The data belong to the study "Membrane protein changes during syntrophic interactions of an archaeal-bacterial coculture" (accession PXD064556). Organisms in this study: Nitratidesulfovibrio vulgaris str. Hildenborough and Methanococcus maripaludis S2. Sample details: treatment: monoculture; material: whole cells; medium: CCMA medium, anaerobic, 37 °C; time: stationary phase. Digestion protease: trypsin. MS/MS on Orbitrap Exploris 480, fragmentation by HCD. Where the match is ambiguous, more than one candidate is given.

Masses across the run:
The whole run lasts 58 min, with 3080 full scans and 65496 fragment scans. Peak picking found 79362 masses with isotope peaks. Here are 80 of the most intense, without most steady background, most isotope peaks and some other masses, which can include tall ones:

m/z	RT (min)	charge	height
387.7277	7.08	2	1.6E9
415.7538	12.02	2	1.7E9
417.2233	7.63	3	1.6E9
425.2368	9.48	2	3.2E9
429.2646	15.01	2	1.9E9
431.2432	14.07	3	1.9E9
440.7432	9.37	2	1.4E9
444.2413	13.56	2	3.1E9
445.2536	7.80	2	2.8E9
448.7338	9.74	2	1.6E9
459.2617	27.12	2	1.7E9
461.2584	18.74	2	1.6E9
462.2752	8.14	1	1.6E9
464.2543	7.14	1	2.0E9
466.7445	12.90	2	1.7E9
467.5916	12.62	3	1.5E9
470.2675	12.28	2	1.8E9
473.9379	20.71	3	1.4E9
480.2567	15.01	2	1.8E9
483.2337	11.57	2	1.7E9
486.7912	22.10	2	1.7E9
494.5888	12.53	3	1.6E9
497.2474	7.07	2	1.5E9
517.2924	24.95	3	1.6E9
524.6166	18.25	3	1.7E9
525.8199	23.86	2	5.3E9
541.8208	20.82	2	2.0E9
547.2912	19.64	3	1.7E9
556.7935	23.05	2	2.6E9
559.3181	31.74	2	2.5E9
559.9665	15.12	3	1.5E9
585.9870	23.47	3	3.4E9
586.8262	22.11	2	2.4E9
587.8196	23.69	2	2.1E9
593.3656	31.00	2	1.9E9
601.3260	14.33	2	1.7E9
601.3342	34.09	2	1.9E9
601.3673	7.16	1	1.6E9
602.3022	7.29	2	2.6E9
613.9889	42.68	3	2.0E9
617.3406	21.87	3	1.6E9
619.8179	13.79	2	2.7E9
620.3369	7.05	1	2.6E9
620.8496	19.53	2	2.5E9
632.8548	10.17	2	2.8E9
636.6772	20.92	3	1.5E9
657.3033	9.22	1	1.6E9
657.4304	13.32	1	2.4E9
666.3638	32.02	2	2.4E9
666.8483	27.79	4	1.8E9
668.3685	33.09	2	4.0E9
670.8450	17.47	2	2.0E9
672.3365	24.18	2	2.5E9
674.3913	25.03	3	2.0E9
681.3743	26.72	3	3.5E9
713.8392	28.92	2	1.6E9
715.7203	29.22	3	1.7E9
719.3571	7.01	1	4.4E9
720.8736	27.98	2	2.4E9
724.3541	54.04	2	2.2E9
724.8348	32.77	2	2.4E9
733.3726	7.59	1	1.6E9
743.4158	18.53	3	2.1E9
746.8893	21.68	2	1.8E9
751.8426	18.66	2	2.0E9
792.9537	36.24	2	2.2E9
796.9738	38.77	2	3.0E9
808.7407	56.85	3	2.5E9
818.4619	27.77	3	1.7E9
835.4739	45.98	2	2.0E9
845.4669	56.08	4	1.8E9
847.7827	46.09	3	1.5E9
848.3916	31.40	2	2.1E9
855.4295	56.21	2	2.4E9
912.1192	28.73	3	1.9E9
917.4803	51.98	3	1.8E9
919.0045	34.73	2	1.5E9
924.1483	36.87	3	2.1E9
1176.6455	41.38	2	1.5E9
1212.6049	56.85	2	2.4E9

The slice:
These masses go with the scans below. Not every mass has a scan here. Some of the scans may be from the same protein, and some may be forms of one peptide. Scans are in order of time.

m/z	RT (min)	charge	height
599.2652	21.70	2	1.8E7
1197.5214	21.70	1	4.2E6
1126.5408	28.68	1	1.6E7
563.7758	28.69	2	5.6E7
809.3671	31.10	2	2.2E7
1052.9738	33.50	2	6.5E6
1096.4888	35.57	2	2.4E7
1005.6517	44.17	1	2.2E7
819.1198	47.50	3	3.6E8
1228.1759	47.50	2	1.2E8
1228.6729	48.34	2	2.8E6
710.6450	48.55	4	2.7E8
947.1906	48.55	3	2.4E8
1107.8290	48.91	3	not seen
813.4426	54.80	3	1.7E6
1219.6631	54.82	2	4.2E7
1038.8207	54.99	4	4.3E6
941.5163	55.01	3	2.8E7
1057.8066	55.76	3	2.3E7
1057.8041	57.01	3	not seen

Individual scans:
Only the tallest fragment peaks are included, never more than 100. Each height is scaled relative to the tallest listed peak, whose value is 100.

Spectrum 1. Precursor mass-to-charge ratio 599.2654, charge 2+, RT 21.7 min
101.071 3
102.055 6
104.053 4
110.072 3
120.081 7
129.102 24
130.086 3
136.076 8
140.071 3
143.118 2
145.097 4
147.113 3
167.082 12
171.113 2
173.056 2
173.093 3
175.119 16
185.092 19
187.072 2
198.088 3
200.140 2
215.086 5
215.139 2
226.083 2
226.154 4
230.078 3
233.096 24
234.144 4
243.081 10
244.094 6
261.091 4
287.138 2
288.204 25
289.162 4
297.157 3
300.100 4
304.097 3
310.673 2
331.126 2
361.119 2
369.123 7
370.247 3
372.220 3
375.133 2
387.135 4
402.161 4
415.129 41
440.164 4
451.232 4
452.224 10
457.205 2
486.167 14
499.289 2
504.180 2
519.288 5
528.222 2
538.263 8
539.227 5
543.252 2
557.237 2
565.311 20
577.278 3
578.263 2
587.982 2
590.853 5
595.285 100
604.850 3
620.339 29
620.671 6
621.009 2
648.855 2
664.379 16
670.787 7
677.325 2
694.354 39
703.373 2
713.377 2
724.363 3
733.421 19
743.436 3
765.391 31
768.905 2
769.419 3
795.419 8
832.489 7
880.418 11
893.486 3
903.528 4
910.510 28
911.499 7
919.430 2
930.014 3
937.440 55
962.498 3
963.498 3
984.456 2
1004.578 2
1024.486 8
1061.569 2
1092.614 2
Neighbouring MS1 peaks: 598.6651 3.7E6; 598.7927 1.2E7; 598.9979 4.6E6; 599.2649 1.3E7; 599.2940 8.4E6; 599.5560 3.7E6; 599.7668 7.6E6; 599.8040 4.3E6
Hits:
  EMGDAVGSFER (confident, 99%)
Source protein: Methyl-coenzyme M reductase subunit beta (mcrB, Q6LWZ9)
Assigned peaks: a1 = 102.055, immonium M = 104.053, immonium F = 120.081, int AV-CO = 143.118, int AV = 171.113, int GD = 173.056, y1 = 175.119, int DA = 187.072, a2 = 233.096, b2-H2O = 243.081, int GDA = 244.094, b2 = 261.091, y2-NH3 = 287.138, b3-H2O = 300.100, int MGD = 304.097, int MGDA = 375.133, b4-H2O = 415.129, y3 = 451.232, b5-H2O = 486.167, b5 = 504.180, y4 = 538.263, y5-H2O = 577.278, y5-NH3 = 578.263, y5 = 595.285, y6-NH3 = 677.325, y6 = 694.354, y7 = 765.391, y8 = 880.418, y9-H2O = 919.430, y9 = 937.440

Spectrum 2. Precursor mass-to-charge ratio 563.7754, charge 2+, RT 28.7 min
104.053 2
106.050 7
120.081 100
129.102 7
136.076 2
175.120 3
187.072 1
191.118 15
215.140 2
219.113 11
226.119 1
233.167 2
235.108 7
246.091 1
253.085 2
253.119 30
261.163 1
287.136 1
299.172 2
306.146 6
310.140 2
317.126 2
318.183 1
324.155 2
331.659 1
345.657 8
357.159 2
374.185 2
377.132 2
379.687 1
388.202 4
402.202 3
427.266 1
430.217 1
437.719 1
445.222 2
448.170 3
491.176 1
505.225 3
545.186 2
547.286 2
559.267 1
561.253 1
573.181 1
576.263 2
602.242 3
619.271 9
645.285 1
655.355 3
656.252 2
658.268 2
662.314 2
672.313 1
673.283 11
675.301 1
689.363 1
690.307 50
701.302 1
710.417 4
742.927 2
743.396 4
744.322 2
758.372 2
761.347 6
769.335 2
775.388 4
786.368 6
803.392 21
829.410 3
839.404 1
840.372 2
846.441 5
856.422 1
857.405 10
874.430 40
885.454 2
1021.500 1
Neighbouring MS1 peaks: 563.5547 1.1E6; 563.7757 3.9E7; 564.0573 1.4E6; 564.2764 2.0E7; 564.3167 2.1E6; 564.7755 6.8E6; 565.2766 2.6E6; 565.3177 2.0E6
Hits:
  KNMMNAIAFS (confident, 99%)
Source protein: Methyl-coenzyme M reductase subunit beta (mcrB, Q6LWZ9)
Assigned peaks: immonium M = 104.053, y1 = 106.050, immonium F = 120.081, int AF-CO = 191.118, int AF = 219.113, b2-NH3 = 226.119, y2-H2O = 235.108, int NM = 246.091, y2 = 253.119, int NAI = 299.172, y3-H2O = 306.146, b5^2 = 310.140, int MNA = 317.126, y3 = 324.155, b6^2 = 345.657, b3-NH3 = 357.159, b3 = 374.185, int NMM = 377.132, b7^2 = 402.202, b8^2 = 437.719, int MMNA = 448.170, int NMMN = 491.176, b4 = 505.225, b5-NH3 = 602.242, b5 = 619.271, a6 = 662.314, b6-NH3 = 673.283, b6 = 690.307, b7-NH3 = 786.368, b7 = 803.392, b8-H2O = 856.422, b8-NH3 = 857.405, b8 = 874.430, b9 = 1021.500

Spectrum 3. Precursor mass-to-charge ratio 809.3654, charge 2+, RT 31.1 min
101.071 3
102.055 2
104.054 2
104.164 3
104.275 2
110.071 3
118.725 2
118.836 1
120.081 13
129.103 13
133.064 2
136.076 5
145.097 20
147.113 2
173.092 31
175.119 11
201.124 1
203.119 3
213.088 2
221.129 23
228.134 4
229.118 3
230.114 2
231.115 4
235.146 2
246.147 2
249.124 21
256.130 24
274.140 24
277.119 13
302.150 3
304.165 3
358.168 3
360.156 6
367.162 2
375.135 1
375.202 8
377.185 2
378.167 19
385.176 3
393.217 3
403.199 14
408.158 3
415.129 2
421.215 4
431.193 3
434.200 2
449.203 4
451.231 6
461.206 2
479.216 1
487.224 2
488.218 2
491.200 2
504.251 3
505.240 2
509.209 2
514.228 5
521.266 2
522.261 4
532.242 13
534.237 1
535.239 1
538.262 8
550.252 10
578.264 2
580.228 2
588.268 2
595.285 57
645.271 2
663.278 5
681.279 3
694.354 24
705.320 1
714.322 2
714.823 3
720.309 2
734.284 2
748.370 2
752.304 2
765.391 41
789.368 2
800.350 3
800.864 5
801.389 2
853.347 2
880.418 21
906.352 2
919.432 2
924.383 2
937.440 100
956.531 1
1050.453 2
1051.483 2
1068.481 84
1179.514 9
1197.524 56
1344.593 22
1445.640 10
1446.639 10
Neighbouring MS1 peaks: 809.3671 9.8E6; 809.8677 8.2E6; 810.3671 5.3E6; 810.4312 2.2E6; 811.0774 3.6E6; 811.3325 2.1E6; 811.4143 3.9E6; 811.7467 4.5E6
Relative to scan 1, the neutral mass is about 420.20 Da heavier. Shared peaks include scan 1's y1, y3, y4, y5, y6, y7, y8 and y9. Shifted by that mass: that scan's b5 to 924.383 (b9 here).
Hits:
  TATFEMGDAVGSFER (confident, 99%)
Source protein: Methyl-coenzyme M reductase subunit beta (mcrB, Q6LWZ9)
Assigned peaks: immonium E = 102.055, immonium M = 104.054, immonium F = 120.081, a2 = 145.097, b2 = 173.092, y1 = 175.119, int TF-CO = 221.129, int AVG = 228.134, int TF-H2O = 231.115, a3 = 246.147, int TF = 249.124, b3-H2O = 256.130, b3 = 274.140, int FE = 277.119, y2 = 304.165, int TFE-H2O = 360.156, int MGDA = 375.135, int TFE = 378.167, b4-H2O = 403.199, int FEM = 408.158, y3-NH3 = 434.200, int ATFE = 449.203, y3 = 451.231, int TFEM = 509.209, a5 = 522.261, b5-H2O = 532.242, y4 = 538.262, b5 = 550.252, y5-NH3 = 578.264, y5 = 595.285, b6-H2O = 663.278, y6 = 694.354, y13-H2O^2 = 714.322, y13-H2O^2 iso1 = 714.823, b7-H2O = 720.309, y7-NH3 = 748.370, y7 = 765.391, b8 = 853.347, y8 = 880.418, y9-H2O = 919.432, b9 = 924.383, y9 = 937.440, y10 = 1068.481, y11-H2O = 1179.514, y11 = 1197.524, y12 = 1344.593, y13 = 1445.640, y13 iso1 = 1446.639

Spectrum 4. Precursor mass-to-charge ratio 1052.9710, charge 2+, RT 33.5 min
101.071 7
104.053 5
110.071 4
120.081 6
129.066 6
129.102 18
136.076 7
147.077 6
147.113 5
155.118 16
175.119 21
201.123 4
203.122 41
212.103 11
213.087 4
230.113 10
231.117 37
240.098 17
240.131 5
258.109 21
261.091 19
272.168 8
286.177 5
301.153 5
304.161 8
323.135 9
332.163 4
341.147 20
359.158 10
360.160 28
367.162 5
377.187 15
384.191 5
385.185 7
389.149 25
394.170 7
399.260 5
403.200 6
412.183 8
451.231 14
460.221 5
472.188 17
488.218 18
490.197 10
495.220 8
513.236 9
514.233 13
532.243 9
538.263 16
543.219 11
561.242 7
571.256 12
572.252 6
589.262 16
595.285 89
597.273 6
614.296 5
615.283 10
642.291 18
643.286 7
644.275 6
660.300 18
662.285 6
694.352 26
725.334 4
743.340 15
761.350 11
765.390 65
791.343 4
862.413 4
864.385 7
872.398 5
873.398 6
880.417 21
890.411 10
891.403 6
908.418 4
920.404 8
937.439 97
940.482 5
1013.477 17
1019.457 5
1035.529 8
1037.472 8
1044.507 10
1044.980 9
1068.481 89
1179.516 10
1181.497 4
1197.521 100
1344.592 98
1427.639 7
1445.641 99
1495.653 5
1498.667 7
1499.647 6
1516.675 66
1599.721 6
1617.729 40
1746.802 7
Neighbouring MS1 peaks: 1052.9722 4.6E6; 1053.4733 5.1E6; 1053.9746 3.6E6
Relative to scan 3, this peptide measures about 487.21 Da heavier. Shared peaks include that scan's y6, y7, y8, y9, y10, y11, y12 and y13. Moved by the same mass: scan 3's b2 to 660.300 (b6 here), b3 to 761.350 (b7 here), b5 to 1037.472 (b9 here).
Hits:
  VMEQTATFEMGDAVGSFER (confident, 99%)
Source protein: Methyl-coenzyme M reductase subunit beta (mcrB, Q6LWZ9)
Assigned peaks: immonium Q = 101.071, immonium M = 104.053, immonium F = 120.081, y1 = 175.119, a2 = 203.122, int QT-H2O = 212.103, int QT = 230.113, b2 = 231.117, int EQ-H2O = 240.098, int EQ = 258.109, int ME = 261.091, int QTA = 301.153, y2 = 304.161, a3 = 332.163, int EQT-H2O = 341.147, int EQT = 359.158, b3 = 360.160, int MEQ = 389.149, y3 = 451.231, y9-H2O^2 = 460.221, b4 = 488.218, int MEQT = 490.197, y4 = 538.263, b5-H2O = 571.256, b5 = 589.262, y5 = 595.285, b6-H2O = 642.291, b6 = 660.300, y6 = 694.352, b7-H2O = 743.340, b7 = 761.350, y7 = 765.390, y8-H2O = 862.413, y16-H2O^2 = 864.385, y16^2 = 873.398, y8 = 880.417, b8-H2O = 890.411, b8 = 908.418, y9-NH3 = 920.404, y9 = 937.439, b9-H2O = 1019.457, b9 = 1037.472, y10 = 1068.481, y11-H2O = 1179.516, y11 = 1197.521, y12 = 1344.592, y13-H2O = 1427.639, y13 = 1445.641, y14-H2O = 1498.667, y14-NH3 = 1499.647, y14 = 1516.675, y15-H2O = 1599.721, y15 = 1617.729

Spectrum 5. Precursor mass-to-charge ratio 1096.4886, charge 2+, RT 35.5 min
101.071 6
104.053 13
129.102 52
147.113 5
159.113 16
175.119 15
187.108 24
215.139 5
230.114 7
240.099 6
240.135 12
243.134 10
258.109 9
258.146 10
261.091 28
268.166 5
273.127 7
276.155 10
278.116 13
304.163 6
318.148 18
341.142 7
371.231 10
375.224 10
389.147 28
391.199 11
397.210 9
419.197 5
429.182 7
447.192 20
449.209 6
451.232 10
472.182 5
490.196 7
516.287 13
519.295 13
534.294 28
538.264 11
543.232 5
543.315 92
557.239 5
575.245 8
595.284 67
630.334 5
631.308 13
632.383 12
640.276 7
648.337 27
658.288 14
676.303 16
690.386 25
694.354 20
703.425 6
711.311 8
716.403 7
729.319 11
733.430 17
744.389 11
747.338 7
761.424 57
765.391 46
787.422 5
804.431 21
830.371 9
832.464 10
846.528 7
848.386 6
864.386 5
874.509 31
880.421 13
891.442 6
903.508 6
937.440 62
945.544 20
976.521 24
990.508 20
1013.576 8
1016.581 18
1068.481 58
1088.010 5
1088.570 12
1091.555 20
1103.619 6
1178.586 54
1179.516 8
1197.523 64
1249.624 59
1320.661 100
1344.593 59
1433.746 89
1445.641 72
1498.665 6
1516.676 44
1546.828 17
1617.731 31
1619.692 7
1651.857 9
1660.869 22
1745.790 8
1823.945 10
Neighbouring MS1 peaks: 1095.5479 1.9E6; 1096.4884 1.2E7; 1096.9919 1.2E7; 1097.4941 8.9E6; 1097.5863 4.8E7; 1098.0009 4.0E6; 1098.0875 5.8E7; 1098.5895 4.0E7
Relative to scan 4, the neutral mass is about 87.04 Da heavier. Recurring here: scan 4's y8, y9, y10, y11, y12, y13, y14 and y15. Moved by the same mass: that scan's b2 to 318.148 (b3 here), b3 to 447.192 (b4 here), b5 to 676.303 (b6 here), b6 to 747.338 (b7 here), b7 to 848.386 (b8 here).
Hits:
  SVMEQTATFEMGDAVGSFER (confident, 99%)
Source protein: Methyl-coenzyme M reductase subunit beta (mcrB, Q6LWZ9)
Assigned peaks: immonium Q = 101.071, immonium M = 104.053, a2 = 159.113, y1 = 175.119, b2 = 187.108, y2 = 304.163, b3 = 318.148, int MEQ = 389.147, int VGSF = 391.199, a4 = 419.197, b4-H2O = 429.182, b4 = 447.192, y3 = 451.232, int MEQT = 490.196, y4 = 538.264, b5-H2O = 557.239, y5 = 595.284, b6-H2O = 658.288, b6 = 676.303, y6 = 694.354, b7-H2O = 729.319, b7 = 747.338, y7 = 765.391, b8-H2O = 830.371, b8 = 848.386, y16-H2O^2 = 864.386, y8 = 880.421, y9 = 937.440, y10 = 1068.481, y11-H2O = 1179.516, y11 = 1197.523, y12 = 1344.593, y13 = 1445.641, y14-H2O = 1498.665, y14 = 1516.676, y15 = 1617.731, y16 = 1745.790

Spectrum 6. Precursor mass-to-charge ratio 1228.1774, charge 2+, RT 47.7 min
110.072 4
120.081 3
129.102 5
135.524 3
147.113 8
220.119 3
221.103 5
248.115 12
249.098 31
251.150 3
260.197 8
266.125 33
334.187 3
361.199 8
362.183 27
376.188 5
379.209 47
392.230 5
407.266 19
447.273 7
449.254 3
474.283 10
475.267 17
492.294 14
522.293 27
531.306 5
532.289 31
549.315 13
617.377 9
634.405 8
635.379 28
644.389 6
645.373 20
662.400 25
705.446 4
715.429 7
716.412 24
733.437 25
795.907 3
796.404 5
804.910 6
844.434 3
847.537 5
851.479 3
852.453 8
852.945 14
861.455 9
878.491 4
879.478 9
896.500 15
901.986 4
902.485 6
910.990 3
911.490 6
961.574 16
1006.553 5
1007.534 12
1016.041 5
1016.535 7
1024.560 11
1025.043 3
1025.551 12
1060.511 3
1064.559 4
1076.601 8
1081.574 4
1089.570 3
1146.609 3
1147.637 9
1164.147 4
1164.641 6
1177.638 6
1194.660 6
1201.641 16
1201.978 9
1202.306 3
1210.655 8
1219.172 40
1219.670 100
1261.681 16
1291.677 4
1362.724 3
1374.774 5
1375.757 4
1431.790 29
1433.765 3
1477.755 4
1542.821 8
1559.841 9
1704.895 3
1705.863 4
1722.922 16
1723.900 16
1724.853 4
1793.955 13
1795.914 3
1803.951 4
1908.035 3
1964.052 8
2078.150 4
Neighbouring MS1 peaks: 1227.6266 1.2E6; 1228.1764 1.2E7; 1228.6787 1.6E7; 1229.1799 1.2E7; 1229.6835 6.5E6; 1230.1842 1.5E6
Hits:
  QHLLGLAYQGLNADNLVIDFIK (confident, 99%)
Source protein: Methyl-coenzyme M reductase subunit beta (mcrB, Q6LWZ9)
Assigned peaks: immonium H = 110.072, immonium F = 120.081, y1-H2O = 129.102, y1 = 147.113, b2-H2O = 248.115, b2-NH3 = 249.098, int HL = 251.150, y2 = 260.197, b2 = 266.125, b3-H2O = 361.199, b3-NH3 = 362.183, int IDF = 376.188, b3 = 379.209, y3 = 407.266, b4-H2O = 474.283, b4-NH3 = 475.267, b4 = 492.294, y4 = 522.293, b5-H2O = 531.306, b5-NH3 = 532.289, b5 = 549.315, a6 = 634.405, y5 = 635.379, b6-H2O = 644.389, b6-NH3 = 645.373, b6 = 662.400, a7 = 705.446, b7-H2O = 715.429, b7-NH3 = 716.412, b7 = 733.437, b15-H2O^2 = 795.907, b15-NH3^2 = 796.404, b15^2 = 804.910, y7 = 847.537, b16-H2O^2 = 852.453, b16-NH3^2 = 852.945, b16^2 = 861.455, b8-H2O = 878.491, b8-NH3 = 879.478, b8 = 896.500, b17-H2O^2 = 901.986, b17-H2O^2 iso1 = 902.485, b17^2 = 910.990, b17^2 iso1 = 911.490, y8 = 961.574, b9-H2O = 1006.553, b9-NH3 = 1007.534, b19-H2O^2 = 1016.041, b19-NH3^2 = 1016.535, b9 = 1024.560, b19^2 = 1025.043, b10-NH3 = 1064.559, y9 = 1076.601, b10 = 1081.574, b20-H2O^2 = 1089.570, b21-NH3^2 = 1146.609, y10 = 1147.637, y21^2 = 1164.147, y21^2 iso1 = 1164.641, b11-NH3 = 1177.638, b11 = 1194.660, prec-H2O^2 = 1219.172, prec-NH3^2 = 1219.670, y11 = 1261.681, b12-NH3 = 1291.677, b13-NH3 = 1362.724, y12 = 1374.774, y13 = 1431.790, b14-NH3 = 1477.755, y14-NH3 = 1542.821, y14 = 1559.841, y15 = 1722.922, y16 = 1793.955, b17-NH3 = 1803.951, y18 = 1964.052

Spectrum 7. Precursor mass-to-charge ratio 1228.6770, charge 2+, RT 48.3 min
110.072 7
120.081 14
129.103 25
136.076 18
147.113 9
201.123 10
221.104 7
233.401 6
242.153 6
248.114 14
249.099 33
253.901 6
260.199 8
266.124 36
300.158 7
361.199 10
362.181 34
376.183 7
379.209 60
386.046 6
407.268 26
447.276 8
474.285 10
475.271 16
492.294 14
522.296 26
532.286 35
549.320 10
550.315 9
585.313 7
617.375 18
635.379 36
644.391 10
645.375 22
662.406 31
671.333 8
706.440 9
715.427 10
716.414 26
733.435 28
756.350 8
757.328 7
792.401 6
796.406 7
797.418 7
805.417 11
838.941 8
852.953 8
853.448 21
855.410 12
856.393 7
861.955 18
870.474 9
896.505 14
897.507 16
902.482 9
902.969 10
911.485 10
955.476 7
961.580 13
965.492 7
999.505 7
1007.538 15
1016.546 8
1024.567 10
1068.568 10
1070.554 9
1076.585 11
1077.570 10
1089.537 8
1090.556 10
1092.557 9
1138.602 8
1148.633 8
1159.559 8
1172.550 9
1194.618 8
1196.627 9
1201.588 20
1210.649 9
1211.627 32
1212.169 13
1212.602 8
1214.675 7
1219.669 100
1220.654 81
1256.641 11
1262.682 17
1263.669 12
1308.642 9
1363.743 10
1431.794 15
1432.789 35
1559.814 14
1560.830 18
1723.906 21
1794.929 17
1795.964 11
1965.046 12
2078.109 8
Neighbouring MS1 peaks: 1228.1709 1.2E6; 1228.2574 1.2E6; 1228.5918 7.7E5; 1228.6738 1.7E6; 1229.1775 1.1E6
Hits:
  QHLLGLAYQGLN[Deamidated]ADNLVIDFIK (possible, 45%)
  QHLLGLAYQGLNADN[Deamidated]LVIDFIK (unlikely, 10%)
Source protein: Methyl-coenzyme M reductase subunit beta (mcrB, Q6LWZ9), if the peptide is right
Assigned peaks, assuming the first: immonium H = 110.072, immonium F = 120.081, y1-H2O = 129.103, immonium Y = 136.076, y1 = 147.113, int GLA = 242.153, b2-H2O = 248.114, b2-NH3 = 249.099, y2 = 260.199, b2 = 266.124, int LN[Deamidated]A = 300.158, b3-H2O = 361.199, b3-NH3 = 362.181, b3 = 379.209, y3 = 407.268, b4-H2O = 474.285, b4-NH3 = 475.271, b4 = 492.294, y4 = 522.296, b5-NH3 = 532.286, b5 = 549.320, y5-H2O = 617.375, y5 = 635.379, b6-H2O = 644.391, b6-NH3 = 645.375, b6 = 662.406, b7-H2O = 715.427, b7-NH3 = 716.414, b7 = 733.435, b15-H2O^2 = 796.406, b15^2 = 805.417, b16-H2O^2 = 852.953, b16-NH3^2 = 853.448, b16^2 = 861.955, b8 = 896.505, b17-H2O^2 = 902.482, b17-NH3^2 = 902.969, b17^2 = 911.485, y8 = 961.580, b9-NH3 = 1007.538, b19-H2O^2 = 1016.546, b9 = 1024.567, y9 = 1076.585, b20-NH3^2 = 1090.556, prec-H2O^2 = 1219.669, y11 = 1262.682, y13 = 1432.789, y14 = 1560.830, y15 = 1723.906, y16 = 1794.929, y18 = 1965.046, y19 = 2078.109

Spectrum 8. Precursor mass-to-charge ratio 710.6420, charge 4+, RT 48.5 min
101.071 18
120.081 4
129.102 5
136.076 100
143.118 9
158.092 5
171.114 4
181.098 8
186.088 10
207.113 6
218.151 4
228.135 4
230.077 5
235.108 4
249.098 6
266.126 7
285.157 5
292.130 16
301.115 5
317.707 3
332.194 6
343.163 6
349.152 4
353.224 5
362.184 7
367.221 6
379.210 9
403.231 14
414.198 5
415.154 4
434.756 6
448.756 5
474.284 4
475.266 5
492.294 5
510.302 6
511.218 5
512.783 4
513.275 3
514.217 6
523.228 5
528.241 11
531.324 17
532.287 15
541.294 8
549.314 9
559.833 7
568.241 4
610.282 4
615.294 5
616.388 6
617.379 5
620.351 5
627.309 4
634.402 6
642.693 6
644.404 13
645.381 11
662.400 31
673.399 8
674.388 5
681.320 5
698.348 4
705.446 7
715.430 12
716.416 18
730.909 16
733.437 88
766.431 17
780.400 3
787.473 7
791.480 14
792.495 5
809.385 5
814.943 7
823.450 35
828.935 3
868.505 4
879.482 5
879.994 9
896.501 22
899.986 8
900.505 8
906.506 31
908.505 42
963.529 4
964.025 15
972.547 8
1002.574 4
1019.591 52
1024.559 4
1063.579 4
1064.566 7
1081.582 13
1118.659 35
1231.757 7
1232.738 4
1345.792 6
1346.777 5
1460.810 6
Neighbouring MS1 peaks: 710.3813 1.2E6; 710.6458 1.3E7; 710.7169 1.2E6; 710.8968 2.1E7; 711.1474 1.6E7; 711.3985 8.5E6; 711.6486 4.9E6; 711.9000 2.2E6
Against scan 6, the neutral mass is about 384.20 Da heavier. Shared peaks include that scan's b3, b4, b5, b6, b7, b8, b9 and b10. Moved by the same mass: scan 6's y1 to 531.324 (y5 here), y2 to 644.404 (y6 here), y3 to 791.480 (y7 here), y4 to 906.506 (y8 here), y5 to 1019.591 (y9 here).
Hits:
  QHLLGLAYQGLNADNLVIDFIKANAK (confident, 99%)
Source protein: Methyl-coenzyme M reductase subunit beta (mcrB, Q6LWZ9)
Assigned peaks: a1 = 101.071, immonium F = 120.081, y1-H2O = 129.102, immonium Y = 136.076, int LG-CO = 143.118, int QG-CO = 158.092, int LG = 171.114, int QG = 186.088, int AY-CO = 207.113, y2 = 218.151, int LN = 228.135, int DN = 230.077, int AY = 235.108, b2-NH3 = 249.098, b2 = 266.126, int GLN = 285.157, int YQ = 292.130, int NAD = 301.115, y3 = 332.194, int DNL = 343.163, int YQG = 349.152, b3-NH3 = 362.184, b7^2 = 367.221, b3 = 379.210, y4 = 403.231, int LNAD = 414.198, b8^2 = 448.756, b4-H2O = 474.284, b4-NH3 = 475.266, b4 = 492.294, y9^2 = 510.302, b9^2 = 512.783, y5 = 531.324, b5-NH3 = 532.287, b10^2 = 541.294, b5 = 549.314, y10^2 = 559.833, a6 = 634.402, y6 = 644.404, b6-NH3 = 645.381, b6 = 662.400, y12^2 = 673.399, a7 = 705.446, b7-H2O = 715.430, b7-NH3 = 716.416, y13^2 = 730.909, b7 = 733.437, y14^2 = 766.431, y7 = 791.480, y15-NH3^2 = 814.943, y15^2 = 823.450, a8 = 868.505, b8-NH3 = 879.482, y16^2 = 879.994, b8 = 896.501, y17-NH3^2 = 899.986, y8 = 906.506, y17^2 = 908.505, y18-H2O^2 = 963.529, y18-NH3^2 = 964.025, y9-NH3 = 1002.574, y9 = 1019.591, b9 = 1024.559, b10-H2O = 1063.579, b10-NH3 = 1064.566, b10 = 1081.582, y10 = 1118.659, y11 = 1231.757, y12 = 1345.792, y13 = 1460.810

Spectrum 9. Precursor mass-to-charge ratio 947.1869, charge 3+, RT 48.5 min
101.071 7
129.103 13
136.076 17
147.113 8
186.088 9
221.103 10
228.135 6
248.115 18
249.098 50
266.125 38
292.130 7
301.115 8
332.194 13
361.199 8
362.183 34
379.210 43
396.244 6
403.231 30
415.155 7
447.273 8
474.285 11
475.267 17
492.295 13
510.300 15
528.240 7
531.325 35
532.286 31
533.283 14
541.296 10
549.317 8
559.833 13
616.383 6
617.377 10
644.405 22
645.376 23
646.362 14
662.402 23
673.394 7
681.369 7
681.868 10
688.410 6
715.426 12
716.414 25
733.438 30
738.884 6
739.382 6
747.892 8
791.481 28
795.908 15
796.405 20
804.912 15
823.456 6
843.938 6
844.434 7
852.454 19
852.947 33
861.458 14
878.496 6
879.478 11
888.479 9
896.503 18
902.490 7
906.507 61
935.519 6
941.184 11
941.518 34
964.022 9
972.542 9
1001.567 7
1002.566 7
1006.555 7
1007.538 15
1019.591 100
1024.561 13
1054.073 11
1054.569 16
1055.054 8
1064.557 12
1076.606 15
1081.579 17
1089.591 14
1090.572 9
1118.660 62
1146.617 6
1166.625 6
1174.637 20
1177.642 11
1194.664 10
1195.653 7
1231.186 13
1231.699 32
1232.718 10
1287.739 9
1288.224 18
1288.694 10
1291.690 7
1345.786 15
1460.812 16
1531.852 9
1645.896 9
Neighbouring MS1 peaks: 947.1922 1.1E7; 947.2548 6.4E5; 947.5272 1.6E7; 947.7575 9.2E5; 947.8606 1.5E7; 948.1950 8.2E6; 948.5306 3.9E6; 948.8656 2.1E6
The same neutral mass as scan 8, in a different charge state and at about the same time. The peaks in common include scan 8's y9, y9^2, y10, y10^2, y12, y12^2, y13 and y15^2.
Hits:
  QHLLGLAYQGLNADNLVIDFIKANAK (confident, 99%)
Source protein: Methyl-coenzyme M reductase subunit beta (mcrB, Q6LWZ9)
Assigned peaks: a1 = 101.071, y1-H2O = 129.103, immonium Y = 136.076, y1 = 147.113, int QG = 186.088, int LN = 228.135, b2-H2O = 248.115, b2-NH3 = 249.098, b2 = 266.125, int YQ = 292.130, int NAD = 301.115, y3 = 332.194, b3-H2O = 361.199, b3-NH3 = 362.183, b3 = 379.210, y7^2 = 396.244, y4 = 403.231, b4-H2O = 474.285, b4-NH3 = 475.267, b4 = 492.295, y9^2 = 510.300, y5 = 531.325, b5-NH3 = 532.286, b10^2 = 541.296, b5 = 549.317, y10^2 = 559.833, y6 = 644.405, b6-NH3 = 645.376, b6 = 662.402, y12^2 = 673.394, b13-H2O^2 = 681.369, b13-NH3^2 = 681.868, b7-H2O = 715.426, b7-NH3 = 716.414, b7 = 733.438, b14-H2O^2 = 738.884, b14-NH3^2 = 739.382, b14^2 = 747.892, y7 = 791.481, b15-H2O^2 = 795.908, b15-NH3^2 = 796.405, b15^2 = 804.912, y15^2 = 823.456, b16-H2O^2 = 852.454, b16-NH3^2 = 852.947, b16^2 = 861.458, b8-H2O = 878.496, b8-NH3 = 879.478, b8 = 896.503, y8 = 906.507, prec-H2O^3 = 941.184, prec-NH3^3 = 941.518, y18-NH3^2 = 964.022, y18^2 = 972.542, y9-NH3 = 1002.566, b9-H2O = 1006.555, b9-NH3 = 1007.538, y9 = 1019.591, b9 = 1024.561, y19^2 = 1054.073, y19^2 iso1 = 1054.569, b10-NH3 = 1064.557, b10 = 1081.579, y20^2 = 1089.591, y10 = 1118.660, b21-NH3^2 = 1146.617, y22^2 = 1174.637, b11-NH3 = 1177.642, b11 = 1194.664, y23^2 = 1231.186, b12-NH3 = 1291.690, y12 = 1345.786, y13 = 1460.812, y14 = 1531.852, y15 = 1645.896

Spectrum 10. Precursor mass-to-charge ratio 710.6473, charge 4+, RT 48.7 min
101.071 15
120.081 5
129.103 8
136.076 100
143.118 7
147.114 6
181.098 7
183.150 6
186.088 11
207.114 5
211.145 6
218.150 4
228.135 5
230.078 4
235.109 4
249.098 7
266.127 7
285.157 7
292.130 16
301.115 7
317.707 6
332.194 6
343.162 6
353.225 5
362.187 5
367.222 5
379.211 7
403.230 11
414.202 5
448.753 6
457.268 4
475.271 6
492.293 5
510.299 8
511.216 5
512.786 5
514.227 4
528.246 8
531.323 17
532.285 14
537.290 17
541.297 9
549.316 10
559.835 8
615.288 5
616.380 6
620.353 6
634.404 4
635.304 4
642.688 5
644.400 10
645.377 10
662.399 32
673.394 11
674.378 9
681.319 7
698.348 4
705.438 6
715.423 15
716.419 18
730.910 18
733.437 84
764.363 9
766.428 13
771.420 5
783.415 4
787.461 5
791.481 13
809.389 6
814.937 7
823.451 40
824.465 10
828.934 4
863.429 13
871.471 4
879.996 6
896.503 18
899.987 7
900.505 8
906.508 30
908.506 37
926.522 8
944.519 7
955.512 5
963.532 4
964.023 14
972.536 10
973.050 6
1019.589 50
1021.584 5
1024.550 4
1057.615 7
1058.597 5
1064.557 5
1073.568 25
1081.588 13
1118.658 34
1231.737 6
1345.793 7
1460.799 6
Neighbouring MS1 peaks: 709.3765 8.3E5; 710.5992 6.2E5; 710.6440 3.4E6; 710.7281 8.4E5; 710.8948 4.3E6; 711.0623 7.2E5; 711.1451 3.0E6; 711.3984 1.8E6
Same precursor as scan 8 and at about the same time. Shared peaks include that scan's y12, y12^2, y13, y13^2, y14^2, y15^2, y16^2 and y17^2.
Hits:
  QHLLGLAYQGLNADNLVIDFIKANAK (confident, 99%)
Source protein: Methyl-coenzyme M reductase subunit beta (mcrB, Q6LWZ9)
Assigned peaks: a1 = 101.071, immonium F = 120.081, y1-H2O = 129.103, immonium Y = 136.076, y1 = 147.114, int QG = 186.088, int AY-CO = 207.114, y2 = 218.150, int LN = 228.135, int DN = 230.078, int AY = 235.109, b2-NH3 = 249.098, b2 = 266.127, int GLN = 285.157, int YQ = 292.130, int NAD = 301.115, y3 = 332.194, int DNL = 343.162, b3-NH3 = 362.187, b7^2 = 367.222, b3 = 379.211, y4 = 403.230, int LNAD = 414.202, b8^2 = 448.753, b4-NH3 = 475.271, b4 = 492.293, y9^2 = 510.299, b9^2 = 512.786, y5 = 531.323, b5-NH3 = 532.285, b10^2 = 541.297, b5 = 549.316, y10^2 = 559.835, y11^2 = 616.380, a6 = 634.404, b6-NH3 = 645.377, b6 = 662.399, y12^2 = 673.394, a7 = 705.438, b7-H2O = 715.423, b7-NH3 = 716.419, y13^2 = 730.910, b7 = 733.437, y14^2 = 766.428, y22^3 = 783.415, y7 = 791.481, y15-NH3^2 = 814.937, y15^2 = 823.451, y16-NH3^2 = 871.471, y16^2 = 879.996, b8 = 896.503, y17-NH3^2 = 899.987, y8 = 906.508, y17^2 = 908.506, y18-H2O^2 = 963.532, y18-NH3^2 = 964.023, y18^2 = 972.536, y9 = 1019.589, b9 = 1024.550, b10-NH3 = 1064.557, b10 = 1081.588, y10 = 1118.658, y11 = 1231.737, y12 = 1345.793, y13 = 1460.799

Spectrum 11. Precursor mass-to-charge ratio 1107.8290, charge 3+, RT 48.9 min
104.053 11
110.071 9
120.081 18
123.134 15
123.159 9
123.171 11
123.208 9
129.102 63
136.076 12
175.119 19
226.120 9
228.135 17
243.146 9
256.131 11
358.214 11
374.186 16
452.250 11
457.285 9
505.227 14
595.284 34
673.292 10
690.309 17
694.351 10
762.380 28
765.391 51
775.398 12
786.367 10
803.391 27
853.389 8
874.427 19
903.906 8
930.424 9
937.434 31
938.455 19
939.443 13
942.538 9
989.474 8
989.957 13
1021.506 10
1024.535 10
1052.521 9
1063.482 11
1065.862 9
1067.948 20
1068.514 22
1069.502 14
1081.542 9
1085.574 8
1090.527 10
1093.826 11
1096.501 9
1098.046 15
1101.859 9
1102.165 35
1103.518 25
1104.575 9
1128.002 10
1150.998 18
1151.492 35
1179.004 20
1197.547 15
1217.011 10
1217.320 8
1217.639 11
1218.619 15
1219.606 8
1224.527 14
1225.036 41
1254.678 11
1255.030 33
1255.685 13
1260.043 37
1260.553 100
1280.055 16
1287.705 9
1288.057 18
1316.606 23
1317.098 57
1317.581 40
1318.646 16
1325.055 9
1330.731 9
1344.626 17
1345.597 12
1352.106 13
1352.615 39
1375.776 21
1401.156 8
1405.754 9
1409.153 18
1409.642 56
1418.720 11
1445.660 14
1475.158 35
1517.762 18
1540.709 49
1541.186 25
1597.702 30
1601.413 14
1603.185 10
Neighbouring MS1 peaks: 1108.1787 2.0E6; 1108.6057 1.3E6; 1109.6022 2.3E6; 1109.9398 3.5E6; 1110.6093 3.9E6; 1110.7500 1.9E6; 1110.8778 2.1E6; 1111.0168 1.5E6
Compared with scan 5, this peptide measures about 1129.50 Da heavier. Shared peaks include that scan's y1, y5, y6, y7, y9 and y13.
Hits:
  KNMMNAIAFSSVMEQTATFEMGDAVGSFER plus a sodium ion in place of a proton (+21.982 Da), site not determined (probable, 90%)
Source protein: Methyl-coenzyme M reductase subunit beta (mcrB, Q6LWZ9)
Assigned peaks: immonium M = 104.053, immonium F = 120.081, y1 = 175.119, y3^2 = 226.120, int AVG = 228.135, b2 = 243.146, b3 = 374.186, b4 = 505.227, y5 = 595.284, b6-NH3 = 673.292, b6 = 690.309, y6 = 694.351, y7 = 765.391, a7 = 775.398, b7-NH3 = 786.367, b7 = 803.391, b8 = 874.427, b17-NH3^2 = 930.424, y9 = 937.434, b9 = 1021.506, b10-H2O = 1090.527, prec-NH3^3 = 1102.165, y21^2 = 1150.998, y21^2 iso1 = 1151.492, y22^2 = 1224.527, y22^2 iso1 = 1225.036, y23^2 = 1260.043, y23^2 iso1 = 1260.553, y24^2 = 1316.606, y24^2 iso1 = 1317.098, y25^2 = 1352.106, y25^2 iso1 = 1352.615, y13 = 1445.660

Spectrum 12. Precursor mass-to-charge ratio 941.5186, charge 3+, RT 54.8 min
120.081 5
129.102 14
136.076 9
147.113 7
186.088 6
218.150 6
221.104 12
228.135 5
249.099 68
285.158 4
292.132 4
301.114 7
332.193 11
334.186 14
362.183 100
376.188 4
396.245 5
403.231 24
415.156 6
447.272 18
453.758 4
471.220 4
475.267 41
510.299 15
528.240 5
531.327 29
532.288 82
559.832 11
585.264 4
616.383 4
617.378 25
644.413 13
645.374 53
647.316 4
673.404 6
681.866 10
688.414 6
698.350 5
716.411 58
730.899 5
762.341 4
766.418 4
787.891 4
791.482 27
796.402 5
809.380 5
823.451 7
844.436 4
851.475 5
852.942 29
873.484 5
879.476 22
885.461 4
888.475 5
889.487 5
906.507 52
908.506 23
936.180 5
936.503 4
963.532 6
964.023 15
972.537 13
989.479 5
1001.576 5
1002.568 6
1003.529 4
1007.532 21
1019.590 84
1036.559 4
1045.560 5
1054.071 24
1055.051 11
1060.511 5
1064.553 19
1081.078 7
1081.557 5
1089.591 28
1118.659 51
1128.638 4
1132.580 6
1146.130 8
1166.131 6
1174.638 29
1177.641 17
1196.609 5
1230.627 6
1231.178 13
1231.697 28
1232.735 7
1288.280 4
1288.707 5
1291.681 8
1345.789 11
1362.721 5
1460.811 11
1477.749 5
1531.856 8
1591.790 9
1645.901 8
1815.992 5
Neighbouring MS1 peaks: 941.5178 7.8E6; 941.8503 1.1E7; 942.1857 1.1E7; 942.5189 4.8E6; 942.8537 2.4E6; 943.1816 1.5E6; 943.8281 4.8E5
Relative to scan 9, the neutral mass is about 17.00 Da lighter. Recurring here: that scan's y14, y15, y15^2, y18^2, y19^2, y20^2, y22^2 and y23^2. Shifted by that mass, divided by the ion's charge: scan 9's b10 to 1064.553, b11 to 1177.641, b15^2 to 796.402, b16^2 to 852.942.
Hits:
  [Gln->pyro-Glu]-QHLLGLAYQGLNADNLVIDFIKANAK (confident, 99%)
Source protein: Methyl-coenzyme M reductase subunit beta (mcrB, Q6LWZ9)
Assigned peaks: immonium F = 120.081, y1-H2O = 129.102, immonium Y = 136.076, y1 = 147.113, int QG = 186.088, y2 = 218.150, a2 = 221.104, int LN = 228.135, b2 = 249.099, int GLN = 285.158, int YQ = 292.132, int NAD = 301.114, y3 = 332.193, a3 = 334.186, b3 = 362.183, int IDF = 376.188, y7^2 = 396.245, y4 = 403.231, int NADN = 415.156, a4 = 447.272, y8^2 = 453.758, b4 = 475.267, y9^2 = 510.299, y5 = 531.327, b5 = 532.288, y10^2 = 559.832, y11^2 = 616.383, a6 = 617.378, y6 = 644.413, b6 = 645.374, y12^2 = 673.404, b13^2 = 681.866, a7 = 688.414, b7 = 716.411, b15-NH3^2 = 787.891, y7 = 791.482, b15^2 = 796.402, y15^2 = 823.451, b16-NH3^2 = 844.436, a8 = 851.475, b16^2 = 852.942, b8 = 879.476, y8-NH3 = 889.487, y8 = 906.507, y17^2 = 908.506, y18-H2O^2 = 963.532, y18-NH3^2 = 964.023, y18^2 = 972.537, y9-H2O = 1001.576, y9-NH3 = 1002.568, b9 = 1007.532, y9 = 1019.590, a10 = 1036.559, y19-NH3^2 = 1045.560, y19^2 = 1054.071, b10 = 1064.553, b20-NH3^2 = 1081.557, y20^2 = 1089.591, y10 = 1118.659, y21^2 = 1146.130, y22-NH3^2 = 1166.131, y22^2 = 1174.638, b11 = 1177.641, y23^2 = 1231.178, b12 = 1291.681, y12 = 1345.789, b13 = 1362.721, y13 = 1460.811, b14 = 1477.749, y14 = 1531.856, b15 = 1591.790, y15 = 1645.901, y17 = 1815.992

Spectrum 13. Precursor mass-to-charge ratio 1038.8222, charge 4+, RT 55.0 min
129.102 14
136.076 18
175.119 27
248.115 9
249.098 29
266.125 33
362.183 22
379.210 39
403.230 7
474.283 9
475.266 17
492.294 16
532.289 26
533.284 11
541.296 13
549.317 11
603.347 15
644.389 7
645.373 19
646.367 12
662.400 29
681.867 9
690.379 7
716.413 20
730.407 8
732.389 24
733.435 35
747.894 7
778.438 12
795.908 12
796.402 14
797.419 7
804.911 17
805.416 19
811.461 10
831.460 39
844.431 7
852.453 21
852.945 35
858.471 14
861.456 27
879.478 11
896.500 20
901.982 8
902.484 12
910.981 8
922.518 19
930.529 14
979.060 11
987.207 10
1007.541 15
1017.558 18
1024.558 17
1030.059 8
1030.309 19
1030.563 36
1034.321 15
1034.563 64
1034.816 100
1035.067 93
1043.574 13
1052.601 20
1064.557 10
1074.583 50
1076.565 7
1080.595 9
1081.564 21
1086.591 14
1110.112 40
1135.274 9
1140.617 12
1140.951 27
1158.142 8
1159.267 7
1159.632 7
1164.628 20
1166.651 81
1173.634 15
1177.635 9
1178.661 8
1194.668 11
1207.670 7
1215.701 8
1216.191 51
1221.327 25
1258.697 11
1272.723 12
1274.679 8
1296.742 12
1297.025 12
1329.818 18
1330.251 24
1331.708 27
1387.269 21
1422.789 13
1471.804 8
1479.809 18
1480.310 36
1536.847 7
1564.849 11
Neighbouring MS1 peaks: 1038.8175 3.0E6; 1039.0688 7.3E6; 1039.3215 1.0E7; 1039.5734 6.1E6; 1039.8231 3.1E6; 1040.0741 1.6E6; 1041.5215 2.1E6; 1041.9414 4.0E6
Relative to scan 10, this peptide measures about 1312.70 Da heavier. The peaks in common include scan 10's b4, b5, b6, b7, b8, b9, b10 and b10^2. Moved by the same mass, divided by the ion's charge: that scan's y9^2 to 1166.651 (y22^2 here), y10^2 to 1216.191 (y23^2 here), y11^2 to 1272.723 (y24^2 here), y13^2 to 1387.269 (y26^2 here), y14^2 to 1422.789 (y27^2 here).
Hits:
  QHLLGLAYQGLNADNLVIDFIKANAKGTVGSVVETVIDR (confident, 99%)
Source protein: Methyl-coenzyme M reductase subunit beta (mcrB, Q6LWZ9)
Assigned peaks: immonium Y = 136.076, y1 = 175.119, b2-H2O = 248.115, b2-NH3 = 249.098, b2 = 266.125, b3-NH3 = 362.183, b3 = 379.210, y3 = 403.230, b4-H2O = 474.283, b4-NH3 = 475.266, b4 = 492.294, b5-NH3 = 532.289, b10^2 = 541.296, b5 = 549.317, y5 = 603.347, b6-H2O = 644.389, b6-NH3 = 645.373, b6 = 662.400, b13-NH3^2 = 681.867, b13^2 = 690.379, b7-NH3 = 716.413, y14^2 = 730.407, y6 = 732.389, b7 = 733.435, b14^2 = 747.894, b15-H2O^2 = 795.908, b15-NH3^2 = 796.402, b15^2 = 804.911, b15^2 iso1 = 805.416, y7 = 831.460, b16-H2O^2 = 852.453, b16-NH3^2 = 852.945, y17^2 = 858.471, b16^2 = 861.456, b8-NH3 = 879.478, b8 = 896.500, b17-H2O^2 = 901.982, b17-NH3^2 = 902.484, b17^2 = 910.981, y18^2 = 922.518, y8 = 930.529, y19^2 = 979.060, b9-NH3 = 1007.541, y9 = 1017.558, b9 = 1024.558, prec-H2O^4 = 1034.321, prec-NH3^4 = 1034.563, prec-NH3^4 iso1 = 1034.816, prec-NH3^4 iso2 = 1035.067, y30^3 = 1043.574, y20^2 = 1052.601, b10-NH3 = 1064.557, y10 = 1074.583, b10 = 1081.564, y21^2 = 1110.112, y32^3 = 1140.617, b33^3 = 1140.951, y22-NH3^2 = 1158.142, y22^2 = 1166.651, y11 = 1173.634, b11-NH3 = 1177.635, b11 = 1194.668, y23-NH3^2 = 1207.670, y23^2 = 1216.191, y36^3 = 1258.697, y24^2 = 1272.723, y12 = 1274.679, y13 = 1331.708, y26^2 = 1387.269, y27^2 = 1422.789, y28^2 = 1479.809, y28^2 iso1 = 1480.310, y30^2 = 1564.849

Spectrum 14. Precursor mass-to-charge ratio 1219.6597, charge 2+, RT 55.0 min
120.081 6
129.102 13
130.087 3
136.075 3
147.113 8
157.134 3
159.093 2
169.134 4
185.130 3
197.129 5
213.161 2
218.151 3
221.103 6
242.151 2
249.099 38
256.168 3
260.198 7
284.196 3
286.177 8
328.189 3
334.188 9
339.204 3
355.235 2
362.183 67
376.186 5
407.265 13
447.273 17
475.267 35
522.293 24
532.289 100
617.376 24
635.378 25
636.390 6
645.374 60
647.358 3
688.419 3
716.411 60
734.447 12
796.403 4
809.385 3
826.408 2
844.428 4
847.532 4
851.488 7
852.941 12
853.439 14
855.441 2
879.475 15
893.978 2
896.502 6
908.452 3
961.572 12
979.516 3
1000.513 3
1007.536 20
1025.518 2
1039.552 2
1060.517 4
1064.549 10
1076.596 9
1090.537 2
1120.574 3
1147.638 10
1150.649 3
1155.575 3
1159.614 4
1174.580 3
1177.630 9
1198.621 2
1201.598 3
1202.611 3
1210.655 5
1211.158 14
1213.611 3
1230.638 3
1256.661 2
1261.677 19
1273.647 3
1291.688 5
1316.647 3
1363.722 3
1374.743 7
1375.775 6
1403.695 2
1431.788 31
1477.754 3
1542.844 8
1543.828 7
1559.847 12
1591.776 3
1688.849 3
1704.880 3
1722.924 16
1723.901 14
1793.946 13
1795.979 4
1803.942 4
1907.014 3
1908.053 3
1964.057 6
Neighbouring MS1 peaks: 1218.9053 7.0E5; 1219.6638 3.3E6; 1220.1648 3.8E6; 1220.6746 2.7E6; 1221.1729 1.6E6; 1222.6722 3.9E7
Compared with scan 6, the neutral mass is about 17.04 Da lighter. Recurring here: that scan's y9, y10, y11, y13, y14, y15, y16 and y18. Shifted by that mass: scan 6's b3 to 362.183, b4 to 475.267, b5 to 532.289, b6 to 645.374, b7 to 716.411.
Hits:
  [Gln->pyro-Glu]-QHLLGLAYQGLNADNLVIDFIK (confident, 99%)
Source protein: Methyl-coenzyme M reductase subunit beta (mcrB, Q6LWZ9)
Assigned peaks: immonium F = 120.081, y1-H2O = 129.102, y1-NH3 = 130.087, immonium Y = 136.075, y1 = 147.113, int LA-CO = 157.134, int LA = 185.130, int LV = 213.161, a2 = 221.103, int GLA = 242.151, b2 = 249.099, y2 = 260.198, int LLG = 284.196, int VID = 328.189, a3 = 334.188, int LGLA = 355.235, b3 = 362.183, int IDF = 376.186, y3 = 407.265, a4 = 447.273, b4 = 475.267, y4 = 522.293, b5 = 532.289, a6 = 617.376, y5 = 635.378, b6 = 645.374, a7 = 688.419, b7 = 716.411, y6 = 734.447, b15^2 = 796.403, b16-NH3^2 = 844.428, y7 = 847.532, b16^2 = 852.941, y15-NH3^2 = 853.439, b8 = 879.475, y8 = 961.572, b9 = 1007.536, b10 = 1064.549, y9 = 1076.596, y10 = 1147.638, b11 = 1177.630, prec-H2O^2 = 1210.655, prec-NH3^2 = 1211.158, y11 = 1261.677, b12 = 1291.688, y13 = 1431.788, b14 = 1477.754, y14 = 1559.847, b15 = 1591.776, b16 = 1704.880, y15 = 1722.924, y16 = 1793.946, b17 = 1803.942, y18 = 1964.057

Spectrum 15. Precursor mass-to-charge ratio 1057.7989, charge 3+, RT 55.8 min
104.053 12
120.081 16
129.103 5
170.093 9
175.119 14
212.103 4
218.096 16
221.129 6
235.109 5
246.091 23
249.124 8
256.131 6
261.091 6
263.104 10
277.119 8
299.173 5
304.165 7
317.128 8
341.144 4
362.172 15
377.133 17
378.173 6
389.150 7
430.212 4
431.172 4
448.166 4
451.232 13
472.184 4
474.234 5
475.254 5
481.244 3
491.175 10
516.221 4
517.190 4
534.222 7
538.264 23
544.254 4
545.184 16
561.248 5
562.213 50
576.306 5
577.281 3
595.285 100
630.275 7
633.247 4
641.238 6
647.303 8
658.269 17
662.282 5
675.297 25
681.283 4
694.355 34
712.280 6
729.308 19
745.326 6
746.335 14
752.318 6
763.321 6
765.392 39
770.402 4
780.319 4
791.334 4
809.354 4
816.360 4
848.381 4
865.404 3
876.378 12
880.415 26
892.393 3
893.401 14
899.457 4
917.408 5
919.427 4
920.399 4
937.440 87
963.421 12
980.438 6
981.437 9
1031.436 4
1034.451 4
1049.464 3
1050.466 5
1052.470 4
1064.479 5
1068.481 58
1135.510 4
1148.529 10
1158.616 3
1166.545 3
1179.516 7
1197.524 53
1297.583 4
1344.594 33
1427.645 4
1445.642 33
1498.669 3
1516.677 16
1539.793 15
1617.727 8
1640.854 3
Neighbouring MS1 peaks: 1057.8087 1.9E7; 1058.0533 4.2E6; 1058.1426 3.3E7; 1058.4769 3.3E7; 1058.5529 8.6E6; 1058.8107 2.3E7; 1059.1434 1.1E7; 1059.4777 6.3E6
Against scan 5, the neutral mass is about 979.41 Da heavier. The peaks in common include scan 5's y8, y9, y10, y11, y12, y13, y14 and y15. Shifted by that mass: scan 5's b2 to 1166.545 (b11 here), b3 to 1297.583 (b12 here).
Hits:
  NMMNAIAFSSVMEQTATFEMGDAVGSFER (probable, 90%)
Source protein: Methyl-coenzyme M reductase subunit beta (mcrB, Q6LWZ9)
Assigned peaks: immonium M = 104.053, immonium F = 120.081, y1 = 175.119, a2 = 218.096, int TF-CO = 221.129, int FS = 235.109, b2 = 246.091, int TF = 249.124, int ME = 261.091, int FE = 277.119, int NAI = 299.173, y2 = 304.165, int MNA = 317.128, b3 = 377.133, int MEQ = 389.150, int MNAI = 430.212, int MMNA = 448.166, y3 = 451.232, b4 = 491.175, y4 = 538.264, b5-NH3 = 545.184, b5 = 562.213, y5 = 595.285, a6 = 647.303, b6-NH3 = 658.269, b6 = 675.297, y6 = 694.355, b7-NH3 = 729.308, b7 = 746.335, y7 = 765.392, a8 = 865.404, b8-NH3 = 876.378, y8 = 880.415, b8 = 893.401, y9-H2O = 919.427, y9 = 937.440, b9 = 980.438, b10-H2O = 1049.464, y10-H2O = 1050.466, y10 = 1068.481, b11-H2O = 1148.529, b11 = 1166.545, y11-H2O = 1179.516, y11 = 1197.524, b12 = 1297.583, y12 = 1344.594, y13 = 1445.642, y14-H2O = 1498.669, y14 = 1516.677, y15 = 1617.727
Probably co-isolated: DFVITPEMIGLTFGIYNGK [z=2] - b2 = 263.104, b3 = 362.172, b4 = 475.254, y4 = 481.244, b5 = 576.306, y14 = 1539.793

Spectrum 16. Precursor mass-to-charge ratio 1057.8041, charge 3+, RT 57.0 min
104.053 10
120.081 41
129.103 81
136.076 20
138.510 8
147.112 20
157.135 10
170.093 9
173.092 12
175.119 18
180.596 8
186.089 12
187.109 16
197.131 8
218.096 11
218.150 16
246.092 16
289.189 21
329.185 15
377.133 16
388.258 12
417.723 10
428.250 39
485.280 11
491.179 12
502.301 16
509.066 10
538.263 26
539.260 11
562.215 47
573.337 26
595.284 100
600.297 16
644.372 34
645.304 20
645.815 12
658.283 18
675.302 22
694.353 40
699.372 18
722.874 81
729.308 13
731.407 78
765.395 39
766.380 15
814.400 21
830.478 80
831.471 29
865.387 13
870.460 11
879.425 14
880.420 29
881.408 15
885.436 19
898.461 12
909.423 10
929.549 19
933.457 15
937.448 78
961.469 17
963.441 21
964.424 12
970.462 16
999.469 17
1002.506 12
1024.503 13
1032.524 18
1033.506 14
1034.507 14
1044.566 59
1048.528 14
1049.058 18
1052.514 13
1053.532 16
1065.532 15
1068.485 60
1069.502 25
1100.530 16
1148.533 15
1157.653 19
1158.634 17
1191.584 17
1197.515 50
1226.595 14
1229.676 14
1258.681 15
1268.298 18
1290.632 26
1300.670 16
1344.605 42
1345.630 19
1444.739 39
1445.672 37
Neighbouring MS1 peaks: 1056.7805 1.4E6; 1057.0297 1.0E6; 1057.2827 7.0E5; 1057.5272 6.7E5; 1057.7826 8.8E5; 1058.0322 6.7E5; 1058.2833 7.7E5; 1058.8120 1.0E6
The same precursor as scan 15. Recurring here: that scan's y5, y6, y7, y8, y9, y10, y11 and y12.
Hits:
  NMMNAIAFSSVMEQTATFEMGDAVGSFER (confident, 99%)
Source protein: Methyl-coenzyme M reductase subunit beta (mcrB, Q6LWZ9)
Assigned peaks: immonium M = 104.053, immonium F = 120.081, y1 = 175.119, a2 = 218.096, b2 = 246.092, b3 = 377.133, b4 = 491.179, y4 = 538.263, b5 = 562.215, y5 = 595.284, b6 = 675.302, y6 = 694.353, b7-NH3 = 729.308, y7 = 765.395, y8 = 880.420, y9 = 937.448, y10 = 1068.485, b11-H2O = 1148.533, y11 = 1197.515, y12 = 1344.605

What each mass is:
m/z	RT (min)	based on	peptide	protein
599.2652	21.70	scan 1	EMGDAVGSFER	mcrB
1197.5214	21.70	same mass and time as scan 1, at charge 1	EMGDAVGSFER	mcrB
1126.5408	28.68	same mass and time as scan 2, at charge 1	KNMMNAIAFS	mcrB
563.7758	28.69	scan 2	KNMMNAIAFS	mcrB
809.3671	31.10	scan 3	TATFEMGDAVGSFER	mcrB
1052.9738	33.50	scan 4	VMEQTATFEMGDAVGSFER	mcrB
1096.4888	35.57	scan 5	SVMEQTATFEMGDAVGSFER	mcrB
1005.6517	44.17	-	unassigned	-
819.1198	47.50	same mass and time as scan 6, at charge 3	QHLLGLAYQGLNADNLVIDFIK	mcrB
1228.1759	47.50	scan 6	QHLLGLAYQGLNADNLVIDFIK	mcrB
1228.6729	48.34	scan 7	QHLLGLAYQGLN[Deamidated]ADNLVIDFIK (only a guess)	mcrB, if the peptide is right
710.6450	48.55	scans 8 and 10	QHLLGLAYQGLNADNLVIDFIKANAK	mcrB
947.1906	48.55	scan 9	QHLLGLAYQGLNADNLVIDFIKANAK	mcrB
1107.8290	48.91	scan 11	KNMMNAIAFSSVMEQTATFEMGDAVGSFER and a sodium ion in place of a proton (+21.982 Da), position not fixed by the fragments	mcrB
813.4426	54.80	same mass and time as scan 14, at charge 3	[Gln->pyro-Glu]-QHLLGLAYQGLNADNLVIDFIK	mcrB
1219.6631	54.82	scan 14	[Gln->pyro-Glu]-QHLLGLAYQGLNADNLVIDFIK	mcrB
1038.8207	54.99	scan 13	QHLLGLAYQGLNADNLVIDFIKANAKGTVGSVVETVIDR	mcrB
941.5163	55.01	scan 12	[Gln->pyro-Glu]-QHLLGLAYQGLNADNLVIDFIKANAK	mcrB
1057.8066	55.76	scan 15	NMMNAIAFSSVMEQTATFEMGDAVGSFER	mcrB
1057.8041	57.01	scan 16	NMMNAIAFSSVMEQTATFEMGDAVGSFER	mcrB

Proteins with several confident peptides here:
- Scans 1, 2, 3, 4, 5, 6, 8, 9, 10, 11, 12, 13, 14, 15 and 16: 10 peptides of Methyl-coenzyme M reductase subunit beta (mcrB, Q6LWZ9). These scans cover residues 206-274 of its 443 residues. Scan 7 may belong here too.